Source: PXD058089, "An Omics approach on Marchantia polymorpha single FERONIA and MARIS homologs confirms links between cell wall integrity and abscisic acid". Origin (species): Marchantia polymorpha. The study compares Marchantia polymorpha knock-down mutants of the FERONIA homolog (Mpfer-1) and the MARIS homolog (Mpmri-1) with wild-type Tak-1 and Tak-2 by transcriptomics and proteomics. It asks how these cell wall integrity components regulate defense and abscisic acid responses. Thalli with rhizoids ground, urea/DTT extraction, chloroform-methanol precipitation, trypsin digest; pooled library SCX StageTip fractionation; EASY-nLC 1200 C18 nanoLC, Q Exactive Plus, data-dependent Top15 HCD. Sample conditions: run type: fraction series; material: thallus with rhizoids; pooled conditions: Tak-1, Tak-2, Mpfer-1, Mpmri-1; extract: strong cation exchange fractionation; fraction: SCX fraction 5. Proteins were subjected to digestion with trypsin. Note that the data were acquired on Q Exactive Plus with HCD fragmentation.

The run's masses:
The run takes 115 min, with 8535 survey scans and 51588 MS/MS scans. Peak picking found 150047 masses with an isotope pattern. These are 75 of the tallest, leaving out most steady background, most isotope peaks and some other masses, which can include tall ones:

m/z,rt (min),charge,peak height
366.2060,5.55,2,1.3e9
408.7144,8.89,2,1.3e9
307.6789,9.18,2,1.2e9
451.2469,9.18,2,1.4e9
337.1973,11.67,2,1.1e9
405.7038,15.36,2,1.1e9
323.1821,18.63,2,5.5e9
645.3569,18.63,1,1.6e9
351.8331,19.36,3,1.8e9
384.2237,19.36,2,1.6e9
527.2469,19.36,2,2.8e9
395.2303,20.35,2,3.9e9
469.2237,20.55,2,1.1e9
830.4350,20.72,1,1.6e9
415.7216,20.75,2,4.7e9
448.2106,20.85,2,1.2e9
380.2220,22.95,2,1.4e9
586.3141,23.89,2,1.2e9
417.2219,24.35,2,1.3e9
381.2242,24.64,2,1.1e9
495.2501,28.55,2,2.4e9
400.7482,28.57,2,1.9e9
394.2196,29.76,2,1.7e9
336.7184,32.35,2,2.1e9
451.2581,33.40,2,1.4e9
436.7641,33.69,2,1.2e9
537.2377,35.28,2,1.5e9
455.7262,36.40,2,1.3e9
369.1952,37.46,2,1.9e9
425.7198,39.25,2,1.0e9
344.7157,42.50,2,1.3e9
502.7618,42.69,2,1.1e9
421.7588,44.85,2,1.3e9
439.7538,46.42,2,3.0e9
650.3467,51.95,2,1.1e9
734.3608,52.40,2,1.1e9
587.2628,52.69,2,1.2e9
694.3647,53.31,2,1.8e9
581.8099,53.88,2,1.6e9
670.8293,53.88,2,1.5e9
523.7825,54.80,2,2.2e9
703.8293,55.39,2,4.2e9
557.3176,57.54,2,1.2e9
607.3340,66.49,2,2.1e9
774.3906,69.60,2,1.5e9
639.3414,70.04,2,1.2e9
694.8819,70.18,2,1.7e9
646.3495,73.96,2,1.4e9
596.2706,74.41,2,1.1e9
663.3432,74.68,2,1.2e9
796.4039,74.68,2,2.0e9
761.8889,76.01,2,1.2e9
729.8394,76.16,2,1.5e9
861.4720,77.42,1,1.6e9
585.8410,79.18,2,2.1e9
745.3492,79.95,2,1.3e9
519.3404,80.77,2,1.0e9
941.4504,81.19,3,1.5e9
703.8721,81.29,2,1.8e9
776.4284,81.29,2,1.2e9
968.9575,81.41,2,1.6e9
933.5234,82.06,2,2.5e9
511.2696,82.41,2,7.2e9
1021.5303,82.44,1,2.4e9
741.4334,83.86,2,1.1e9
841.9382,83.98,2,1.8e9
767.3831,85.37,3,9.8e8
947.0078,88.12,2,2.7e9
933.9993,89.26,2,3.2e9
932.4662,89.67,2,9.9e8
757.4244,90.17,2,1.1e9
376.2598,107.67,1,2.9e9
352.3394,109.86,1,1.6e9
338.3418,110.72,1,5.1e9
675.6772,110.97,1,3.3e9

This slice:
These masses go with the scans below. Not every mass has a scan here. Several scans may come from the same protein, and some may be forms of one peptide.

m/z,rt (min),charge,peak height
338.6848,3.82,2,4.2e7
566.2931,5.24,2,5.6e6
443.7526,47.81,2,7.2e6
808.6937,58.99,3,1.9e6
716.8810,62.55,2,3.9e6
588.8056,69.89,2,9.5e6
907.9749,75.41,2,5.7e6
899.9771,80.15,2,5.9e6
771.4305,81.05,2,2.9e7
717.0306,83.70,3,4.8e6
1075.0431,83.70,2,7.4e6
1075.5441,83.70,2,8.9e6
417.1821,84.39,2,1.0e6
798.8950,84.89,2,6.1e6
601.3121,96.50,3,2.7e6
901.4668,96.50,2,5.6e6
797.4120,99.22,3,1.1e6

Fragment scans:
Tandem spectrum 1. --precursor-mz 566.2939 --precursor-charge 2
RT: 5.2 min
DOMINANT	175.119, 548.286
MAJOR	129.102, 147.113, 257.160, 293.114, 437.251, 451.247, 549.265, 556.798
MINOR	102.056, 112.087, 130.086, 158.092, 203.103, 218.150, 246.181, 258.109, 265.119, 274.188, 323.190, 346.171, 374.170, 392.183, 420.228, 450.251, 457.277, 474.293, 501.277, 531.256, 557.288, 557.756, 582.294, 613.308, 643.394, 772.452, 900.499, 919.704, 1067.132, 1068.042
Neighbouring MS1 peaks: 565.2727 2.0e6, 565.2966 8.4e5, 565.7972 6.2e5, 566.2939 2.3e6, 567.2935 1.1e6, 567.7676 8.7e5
Possible peptides: no reliable match

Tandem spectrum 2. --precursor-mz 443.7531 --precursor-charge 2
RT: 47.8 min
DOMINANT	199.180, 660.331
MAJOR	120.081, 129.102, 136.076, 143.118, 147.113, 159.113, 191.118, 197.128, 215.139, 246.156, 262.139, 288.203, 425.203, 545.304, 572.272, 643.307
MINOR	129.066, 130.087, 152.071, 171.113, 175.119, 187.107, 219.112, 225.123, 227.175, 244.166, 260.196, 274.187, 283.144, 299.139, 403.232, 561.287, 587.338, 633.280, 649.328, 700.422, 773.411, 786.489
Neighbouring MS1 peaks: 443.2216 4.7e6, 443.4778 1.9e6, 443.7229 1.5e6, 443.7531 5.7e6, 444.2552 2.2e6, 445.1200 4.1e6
Possible peptides: {"LIDGLEAR": 0.90, "LLDQLER": 0.05}
More than one sequence is compatible with the scan.
Protein: Uncharacterized protein (AXG93_673s1060, A0A176WIR6)
Matched peaks (first sequence): 175.12 [y1+], 199.18 [a2+], 227.18 [b2+], 246.16 [y2+], 545.30 [y5+], 643.31 [y6-NH3+], 660.33 [y6+], 773.41 [y7+]

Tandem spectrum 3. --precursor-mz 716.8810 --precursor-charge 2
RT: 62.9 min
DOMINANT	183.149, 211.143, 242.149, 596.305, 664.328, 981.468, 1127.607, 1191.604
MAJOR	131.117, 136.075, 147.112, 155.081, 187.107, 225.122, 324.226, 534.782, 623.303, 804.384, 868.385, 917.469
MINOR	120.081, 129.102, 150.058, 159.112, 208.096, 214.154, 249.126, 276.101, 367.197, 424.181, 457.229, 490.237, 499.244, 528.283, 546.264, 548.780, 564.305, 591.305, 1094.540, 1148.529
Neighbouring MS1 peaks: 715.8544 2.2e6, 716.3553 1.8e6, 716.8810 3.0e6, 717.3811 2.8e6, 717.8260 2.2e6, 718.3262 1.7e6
Possible peptides: {"IQPIIGM[+15.9949]PAEGYK": 0.99}
Protein: Uncharacterized protein (AXG93_673s1060, A0A176WIR6)
Matched peaks: 129.10 [y1-H2O+], 136.08 [Imm-Y], 147.11 [y1+], 183.15 [internal-PI-CO], 211.14 [internal-PI], 214.15 [a2+], 225.12 [b2-NH3+], 242.15 [b2+], 324.23 [internal-PII], 367.20 [y3+], 528.28 [internal-PIIGM[+15.9949]], 564.31 [y11-CH4SO++], 596.31 [y11++], 664.33 [y6+], 804.38 [y8-CH4SO+], 868.39 [y8+], 917.47 [y9-CH4SO+], 981.47 [y9+], 1127.61 [y11-CH4SO+], 1191.60 [y11+]

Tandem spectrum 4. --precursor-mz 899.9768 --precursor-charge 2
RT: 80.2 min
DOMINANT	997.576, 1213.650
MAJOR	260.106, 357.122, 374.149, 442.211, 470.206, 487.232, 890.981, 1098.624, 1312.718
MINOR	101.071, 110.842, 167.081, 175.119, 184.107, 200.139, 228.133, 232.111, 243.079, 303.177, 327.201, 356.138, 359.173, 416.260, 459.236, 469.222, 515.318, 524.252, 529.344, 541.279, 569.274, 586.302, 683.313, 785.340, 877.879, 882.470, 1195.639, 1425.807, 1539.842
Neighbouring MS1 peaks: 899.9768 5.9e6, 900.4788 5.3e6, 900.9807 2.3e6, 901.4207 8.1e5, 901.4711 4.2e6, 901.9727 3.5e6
Possible peptides: {"QMNLVDTPGTNVILQR": 0.99}
Protein: G domain-containing protein (AXG93_509s1460, A0A176WAI1)
Matched peaks: 101.07 [a1+], 175.12 [y1+], 200.14 [internal-NL-CO], 228.13 [internal-NL], 232.11 [a2+], 243.08 [b2-NH3+], 260.11 [b2+], 303.18 [y2+], 327.20 [internal-NLV], 356.14 [b3-H2O+], 357.12 [b3-NH3+], 359.17 [internal-MNL], 374.15 [b3+], 416.26 [y3+], 459.24 [a4+], 469.22 [b4-H2O+], 470.21 [b4-NH3+], 487.23 [b4+], 529.34 [y4+], 569.27 [b5-NH3+], 586.30 [b5+], 683.31 [b6-H2O+], 785.34 [b7-NH3+], 997.58 [y9+], 1098.62 [y10+], 1195.64 [y11-H2O+], 1213.65 [y11+], 1312.72 [y12+], 1425.81 [y13+], 1539.84 [y14+]

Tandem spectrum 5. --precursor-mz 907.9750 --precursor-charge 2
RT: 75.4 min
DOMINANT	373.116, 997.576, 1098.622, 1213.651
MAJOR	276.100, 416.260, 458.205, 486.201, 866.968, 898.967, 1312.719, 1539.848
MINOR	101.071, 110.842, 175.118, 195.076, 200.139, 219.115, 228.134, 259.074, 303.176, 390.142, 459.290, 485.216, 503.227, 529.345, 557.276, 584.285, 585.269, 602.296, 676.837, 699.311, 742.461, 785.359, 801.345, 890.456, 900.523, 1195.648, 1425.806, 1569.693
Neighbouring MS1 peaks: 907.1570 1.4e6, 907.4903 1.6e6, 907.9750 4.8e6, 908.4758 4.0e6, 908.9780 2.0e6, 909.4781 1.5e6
Compared with scan 4, this peptide measures about 16.00 Da heavier. Recurring here: scan 4's y3+, y4+, y9+, y10+, y11+, y12+, y13+ and y14+. Moved by the same mass: scan 4's b2+ to 276.10, b3+ to 390.14, b4+ to 503.23, b5+ to 602.30.
Possible peptides: {"QM[+15.9949]NLVDTPGTNVILQR": 0.99}
Protein: G domain-containing protein (AXG93_509s1460, A0A176WAI1)
Matched peaks: 101.07 [a1+], 175.12 [y1+], 200.14 [internal-NL-CO], 228.13 [internal-NL], 259.07 [b2-NH3+], 276.10 [b2+], 303.18 [y2+], 373.12 [b3-NH3+], 390.14 [b3+], 416.26 [y3+], 485.22 [b4-H2O+], 486.20 [b4-NH3+], 503.23 [b4+], 529.35 [y4+], 584.29 [b5-H2O+], 585.27 [b5-NH3+], 602.30 [b5+], 699.31 [b6-H2O+], 742.46 [y6+], 801.35 [b7-NH3+], 898.97 [prec-H2O++], 900.52 [y8+], 997.58 [y9+], 1098.62 [y10+], 1195.65 [y11-H2O+], 1213.65 [y11+], 1312.72 [y12+], 1425.81 [y13+], 1539.85 [y14+]

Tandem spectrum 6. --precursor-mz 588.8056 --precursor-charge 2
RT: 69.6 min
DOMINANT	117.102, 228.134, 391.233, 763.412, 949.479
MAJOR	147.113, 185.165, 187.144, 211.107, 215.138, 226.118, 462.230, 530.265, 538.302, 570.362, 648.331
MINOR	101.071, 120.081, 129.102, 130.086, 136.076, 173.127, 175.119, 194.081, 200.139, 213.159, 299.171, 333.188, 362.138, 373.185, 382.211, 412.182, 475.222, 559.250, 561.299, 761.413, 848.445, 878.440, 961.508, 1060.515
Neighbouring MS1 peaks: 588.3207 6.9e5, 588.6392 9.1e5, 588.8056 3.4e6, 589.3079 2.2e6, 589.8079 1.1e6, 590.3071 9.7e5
Possible peptides: {"VQADPQFPFK": 0.99}
Protein: Uncharacterized protein (AXG93_2556s1030, A0A176VEL4)
Matched peaks: 101.07 [Imm-Q], 120.08 [Imm-F], 129.10 [y1-H2O+], 130.09 [y1-NH3+], 147.11 [y1+], 200.14 [a2+], 211.11 [b2-NH3+], 226.12 [internal-PQ], 228.13 [b2+], 299.17 [b3+], 373.19 [internal-PQF], 382.21 [y6++], 391.23 [y3+], 412.18 [internal-QADP], 530.27 [y9-H2O++], 538.30 [y4+], 763.41 [y6+], 878.44 [y7+], 949.48 [y8+], 1060.52 [y9-NH3+]

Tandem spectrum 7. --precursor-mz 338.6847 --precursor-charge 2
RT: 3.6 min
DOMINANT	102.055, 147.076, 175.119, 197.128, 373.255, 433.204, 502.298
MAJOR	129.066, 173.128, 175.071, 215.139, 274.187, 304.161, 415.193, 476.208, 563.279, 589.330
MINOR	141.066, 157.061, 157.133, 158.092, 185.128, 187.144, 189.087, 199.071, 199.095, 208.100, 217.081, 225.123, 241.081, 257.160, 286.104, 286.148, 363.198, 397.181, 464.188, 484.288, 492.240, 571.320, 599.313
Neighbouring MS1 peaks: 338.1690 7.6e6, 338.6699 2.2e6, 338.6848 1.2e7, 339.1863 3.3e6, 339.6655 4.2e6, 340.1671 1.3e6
Possible peptides: not identified

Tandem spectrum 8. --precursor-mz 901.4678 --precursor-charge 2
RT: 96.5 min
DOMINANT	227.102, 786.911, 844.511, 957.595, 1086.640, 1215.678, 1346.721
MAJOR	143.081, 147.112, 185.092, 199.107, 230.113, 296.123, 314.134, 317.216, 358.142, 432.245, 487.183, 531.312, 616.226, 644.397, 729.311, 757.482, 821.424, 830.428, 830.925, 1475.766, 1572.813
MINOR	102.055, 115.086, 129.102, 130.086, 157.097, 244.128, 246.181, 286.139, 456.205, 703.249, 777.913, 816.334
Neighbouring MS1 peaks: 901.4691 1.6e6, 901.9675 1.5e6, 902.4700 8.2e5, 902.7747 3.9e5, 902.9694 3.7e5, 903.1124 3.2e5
Possible peptides: {"AASPEMEEISLLVDAVK": 0.99}
Protein: G domain-containing protein (AXG93_509s1460, A0A176WAI1)
Matched peaks: 102.06 [Imm-E], 115.09 [a2+], 129.10 [y1-H2O+], 130.09 [y1-NH3+], 143.08 [b2+], 147.11 [y1+], 157.10 [internal-SP-CO], 185.09 [internal-SP], 199.11 [internal-PE-CO], 227.10 [internal-PE], 230.11 [b3+], 246.18 [y2+], 286.14 [internal-VDA], 296.12 [internal-SPE-H2O], 314.13 [internal-SPE], 317.22 [y3+], 358.14 [internal-PEM], 432.25 [y4+], 456.21 [b5+], 487.18 [internal-PEME], 531.31 [y5+], 616.23 [internal-PEMEE], 644.40 [y6+], 729.31 [internal-PEMEEI], 757.48 [y7+], 777.91 [y14-H2O++], 786.91 [y14++], 821.42 [y15-H2O++], 830.43 [y15++], 830.93 [y15++ isotope], 844.51 [y8+], 957.60 [y9+], 1086.64 [y10+], 1215.68 [y11+], 1346.72 [y12+], 1475.77 [y13+], 1572.81 [y14+]

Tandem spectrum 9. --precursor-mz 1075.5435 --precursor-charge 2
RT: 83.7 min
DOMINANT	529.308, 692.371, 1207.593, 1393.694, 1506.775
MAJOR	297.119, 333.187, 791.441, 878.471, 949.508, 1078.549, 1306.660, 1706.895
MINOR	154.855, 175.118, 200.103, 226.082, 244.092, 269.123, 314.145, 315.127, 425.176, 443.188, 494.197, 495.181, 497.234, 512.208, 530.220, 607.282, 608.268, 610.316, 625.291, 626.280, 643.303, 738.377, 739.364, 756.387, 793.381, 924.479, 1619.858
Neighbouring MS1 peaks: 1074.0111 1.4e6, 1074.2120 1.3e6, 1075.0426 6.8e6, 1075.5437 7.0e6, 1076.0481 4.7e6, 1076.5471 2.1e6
Possible peptides: {"ENAQSLLSVEEASVYPVSAR picked at isotope +1": 0.99}
Protein: G domain-containing protein (AXG93_509s1460, A0A176WAI1)
Matched peaks: 175.12 [y1+], 200.10 [internal-AQ], 226.08 [b2-H2O+], 244.09 [b2+], 297.12 [b3-H2O+], 314.15 [internal-NAQ], 315.13 [b3+], 333.19 [y3+], 425.18 [b4-H2O+], 443.19 [b4+], 512.21 [b5-H2O+], 529.31 [y5+], 530.22 [b5+], 625.29 [b6-H2O+], 626.28 [b6-NH3+], 643.30 [b6+], 692.37 [y6+], 738.38 [b7-H2O+], 739.36 [b7-NH3+], 756.39 [b7+], 791.44 [y7+], 878.47 [y8+], 924.48 [b9-H2O+], 949.51 [y9+], 1078.55 [y10+], 1207.59 [y11+], 1306.66 [y12+], 1393.69 [y13+], 1506.78 [y14+], 1619.86 [y15+], 1706.90 [y16+]

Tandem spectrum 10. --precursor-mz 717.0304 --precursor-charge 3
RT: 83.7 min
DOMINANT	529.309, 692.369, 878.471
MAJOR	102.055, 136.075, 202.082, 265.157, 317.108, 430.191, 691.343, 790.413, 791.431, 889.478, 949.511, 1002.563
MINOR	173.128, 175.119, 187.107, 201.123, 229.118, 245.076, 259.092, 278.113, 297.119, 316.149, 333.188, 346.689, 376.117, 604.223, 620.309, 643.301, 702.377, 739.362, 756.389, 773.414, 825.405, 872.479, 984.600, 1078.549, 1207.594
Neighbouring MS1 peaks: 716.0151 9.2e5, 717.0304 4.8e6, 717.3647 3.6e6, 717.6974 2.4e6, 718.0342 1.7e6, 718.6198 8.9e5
Possible peptides: {"ENAQSLLSVEEASVYPVSAR": 0.99}
Protein: G domain-containing protein (AXG93_509s1460, A0A176WAI1)
Matched peaks: 102.06 [a1+], 136.08 [Imm-Y], 173.13 [internal-SL-CO], 175.12 [y1+], 187.11 [internal-SV], 201.12 [internal-SL], 229.12 [internal-VE], 259.09 [internal-EE], 265.16 [y5++], 297.12 [b3-H2O+], 316.15 [internal-SVE], 333.19 [y3+], 346.69 [y6++], 529.31 [y5+], 643.30 [b6+], 692.37 [y6+], 739.36 [b7-NH3+], 756.39 [b7+], 825.41 [b8-H2O+], 878.47 [y8+], 949.51 [y9+], 1078.55 [y10+], 1207.59 [y11+]
Further peaks fit a co-eluting peptide: NSDILVVAC[+57.0215]ALEK/2 at m/z 716.38, with 202.08 [b2+], 317.11 [b3+], 430.19 [b4+], 620.31 [y5+], 691.34 [y6+], 790.41 [y7+], 889.48 [y8+], 1002.56 [y9+]

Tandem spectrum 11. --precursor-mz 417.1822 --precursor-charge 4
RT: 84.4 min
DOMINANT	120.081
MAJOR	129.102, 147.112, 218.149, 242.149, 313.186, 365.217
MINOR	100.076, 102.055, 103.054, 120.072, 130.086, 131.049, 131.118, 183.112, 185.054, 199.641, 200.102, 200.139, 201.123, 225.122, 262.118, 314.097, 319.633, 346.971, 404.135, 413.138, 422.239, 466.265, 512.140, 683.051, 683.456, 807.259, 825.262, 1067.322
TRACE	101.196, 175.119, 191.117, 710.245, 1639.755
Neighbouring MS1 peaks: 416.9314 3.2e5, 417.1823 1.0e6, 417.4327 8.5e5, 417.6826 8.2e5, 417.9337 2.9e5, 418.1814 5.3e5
Possible peptides: no confident match

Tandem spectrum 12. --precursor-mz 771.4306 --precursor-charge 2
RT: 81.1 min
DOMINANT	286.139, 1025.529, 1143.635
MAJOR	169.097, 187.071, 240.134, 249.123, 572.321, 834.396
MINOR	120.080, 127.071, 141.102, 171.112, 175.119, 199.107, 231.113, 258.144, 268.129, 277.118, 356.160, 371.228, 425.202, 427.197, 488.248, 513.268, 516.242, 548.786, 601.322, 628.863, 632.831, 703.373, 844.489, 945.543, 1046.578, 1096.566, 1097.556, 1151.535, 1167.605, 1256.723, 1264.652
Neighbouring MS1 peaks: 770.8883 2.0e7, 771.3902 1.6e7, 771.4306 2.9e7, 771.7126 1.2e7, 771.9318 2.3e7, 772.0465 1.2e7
Possible peptides: {"EGVLPTTNEITVLR": 0.99}
Protein: G domain-containing protein (AXG93_509s1460, A0A176WAI1)
Matched peaks: 171.11 [internal-PT-CO], 175.12 [y1+], 187.07 [b2+], 199.11 [internal-PT], 258.14 [a3+], 268.13 [b3-H2O+], 286.14 [b3+], 572.32 [y10++], 628.86 [y11++], 844.49 [y7+], 945.54 [y8+], 1046.58 [y9+], 1143.64 [y10+], 1256.72 [y11+]

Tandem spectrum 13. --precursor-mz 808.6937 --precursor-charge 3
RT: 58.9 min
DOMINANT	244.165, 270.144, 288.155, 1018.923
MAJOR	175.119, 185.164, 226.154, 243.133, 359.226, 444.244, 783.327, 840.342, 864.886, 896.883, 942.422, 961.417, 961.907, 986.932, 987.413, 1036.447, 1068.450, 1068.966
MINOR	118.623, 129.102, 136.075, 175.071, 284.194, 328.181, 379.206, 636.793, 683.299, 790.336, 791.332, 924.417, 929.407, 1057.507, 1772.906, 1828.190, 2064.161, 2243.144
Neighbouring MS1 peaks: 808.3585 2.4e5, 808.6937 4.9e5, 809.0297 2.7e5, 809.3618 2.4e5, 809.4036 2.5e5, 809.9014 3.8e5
Possible peptides: {"SSLVDELNGSDRGDQGSM[+15.9949]DAEPK picked at isotope +1": 0.90}
Protein: G domain-containing protein (AXG93_509s1460, A0A176WAI1)
Matched peaks: 129.10 [y1-H2O+], 175.07 [b2+], 226.15 [y2-H2O+], 243.13 [internal-EL], 244.17 [y2+], 270.14 [b3-H2O+], 288.16 [b3+], 444.24 [y4+], 783.33 [y15++], 840.34 [y16++], 864.89 [y17-CH4SO++], 896.88 [y17++], 929.41 [y18-CH4SO++], 961.42 [y18++], 1018.92 [y19++], 1068.45 [y20++]

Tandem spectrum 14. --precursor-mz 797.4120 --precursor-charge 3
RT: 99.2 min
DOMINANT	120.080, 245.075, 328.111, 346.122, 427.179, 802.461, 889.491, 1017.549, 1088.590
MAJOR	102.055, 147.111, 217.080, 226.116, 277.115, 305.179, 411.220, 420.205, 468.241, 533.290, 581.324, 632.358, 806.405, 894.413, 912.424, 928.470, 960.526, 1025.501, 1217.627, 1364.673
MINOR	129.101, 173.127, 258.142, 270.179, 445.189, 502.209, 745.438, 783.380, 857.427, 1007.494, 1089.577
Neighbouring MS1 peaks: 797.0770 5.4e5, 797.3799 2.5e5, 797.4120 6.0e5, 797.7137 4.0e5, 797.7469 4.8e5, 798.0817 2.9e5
Possible peptides: {"DETVGPALELFEAGASGLVLDGTK picked at isotope +1": 0.99}
Protein: G domain-containing protein (AXG93_509s1460, A0A176WAI1)
Matched peaks: 102.06 [Imm-E], 120.08 [Imm-F], 129.10 [y1-H2O+], 147.11 [y1+], 217.08 [a2+], 226.12 [internal-GPA], 245.08 [b2+], 258.14 [y5-H2O++], 270.18 [internal-GLV], 277.12 [internal-FE], 305.18 [y3+], 328.11 [b3-H2O+], 346.12 [b3+], 411.22 [internal-PALE], 420.21 [y4+], 427.18 [b4-H2O+], 445.19 [b4+], 502.21 [b5+], 533.29 [y5+], 632.36 [y6+], 745.44 [y7+], 783.38 [b8+], 802.46 [y8+], 889.49 [y9+], 894.41 [b9-H2O+], 912.42 [b9+], 960.53 [y10+], 1007.49 [b10-H2O+], 1017.55 [y11+], 1025.50 [b10+], 1088.59 [y12+], 1217.63 [y13+]

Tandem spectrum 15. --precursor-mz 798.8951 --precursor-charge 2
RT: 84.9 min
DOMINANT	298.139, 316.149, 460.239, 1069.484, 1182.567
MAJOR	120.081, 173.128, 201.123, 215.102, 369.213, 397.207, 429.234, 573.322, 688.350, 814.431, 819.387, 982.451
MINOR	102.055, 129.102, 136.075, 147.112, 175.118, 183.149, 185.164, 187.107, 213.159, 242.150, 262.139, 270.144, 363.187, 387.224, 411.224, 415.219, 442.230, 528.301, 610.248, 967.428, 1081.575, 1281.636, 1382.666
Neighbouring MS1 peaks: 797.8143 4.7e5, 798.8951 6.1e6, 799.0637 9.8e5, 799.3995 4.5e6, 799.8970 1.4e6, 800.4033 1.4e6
Possible peptides: {"VDTVLSYMDLPTDK": 0.99}
Protein: Uncharacterized protein (AXG93_673s1060, A0A176WIR6)
Matched peaks: 129.10 [y1-H2O+], 136.08 [Imm-Y], 147.11 [y1+], 173.13 [internal-TV-CO], 185.16 [internal-VL-CO], 187.11 [a2+], 201.12 [internal-TV], 213.16 [internal-VL], 215.10 [b2+], 262.14 [y2+], 298.14 [b3-H2O+], 316.15 [b3+], 363.19 [y3+], 387.22 [a4+], 397.21 [b4-H2O+], 415.22 [b4+], 429.23 [internal-DTVL], 442.23 [y4-H2O+], 460.24 [y4+], 528.30 [b5+], 573.32 [y5+], 688.35 [y6+], 819.39 [y7+], 982.45 [y8+], 1069.48 [y9+], 1182.57 [y10+], 1281.64 [y11+]

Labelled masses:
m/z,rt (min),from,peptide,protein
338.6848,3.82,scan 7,unknown,-
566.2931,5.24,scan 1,unknown,-
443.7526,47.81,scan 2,LIDGLEAR,Uncharacterized protein (A0A176WIR6)
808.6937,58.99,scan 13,SSLVDELNGSDRGDQGSM[+15.9949]DAEPK picked at isotope +1,G domain-containing protein (A0A176WAI1)
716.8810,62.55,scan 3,IQPIIGM[+15.9949]PAEGYK,Uncharacterized protein (A0A176WIR6)
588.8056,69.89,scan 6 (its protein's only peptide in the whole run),VQADPQFPFK,Uncharacterized protein (A0A176VEL4) (rests on one peptide)
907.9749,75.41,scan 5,QM[+15.9949]NLVDTPGTNVILQR,G domain-containing protein (A0A176WAI1)
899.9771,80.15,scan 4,QMNLVDTPGTNVILQR,G domain-containing protein (A0A176WAI1)
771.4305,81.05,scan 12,EGVLPTTNEITVLR,G domain-containing protein (A0A176WAI1)
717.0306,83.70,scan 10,ENAQSLLSVEEASVYPVSAR,G domain-containing protein (A0A176WAI1)
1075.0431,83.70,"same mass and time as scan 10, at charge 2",ENAQSLLSVEEASVYPVSAR,G domain-containing protein (A0A176WAI1)
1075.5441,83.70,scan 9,ENAQSLLSVEEASVYPVSAR picked at isotope +1,G domain-containing protein (A0A176WAI1)
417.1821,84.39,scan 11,unknown,-
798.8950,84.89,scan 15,VDTVLSYMDLPTDK,Uncharacterized protein (A0A176WIR6)
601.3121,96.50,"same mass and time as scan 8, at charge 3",AASPEMEEISLLVDAVK,G domain-containing protein (A0A176WAI1)
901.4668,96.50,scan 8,AASPEMEEISLLVDAVK,G domain-containing protein (A0A176WAI1)
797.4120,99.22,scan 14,DETVGPALELFEAGASGLVLDGTK picked at isotope +1,G domain-containing protein (A0A176WAI1)

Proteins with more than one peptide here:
- Scans 2, 3 and 15: 3 peptides of Uncharacterized protein (AXG93_673s1060, A0A176WIR6). These scans cover residues 254-267, 307-314 and 414-426 of its 550 residues.
- Scans 4, 5, 8, 9, 10, 12, 13 and 14: 6 peptides of G domain-containing protein (AXG93_509s1460, A0A176WAI1). These scans cover residues 161-183, 374-397, 485-501, 534-547, 578-593 and 661-680 of its 1069 residues.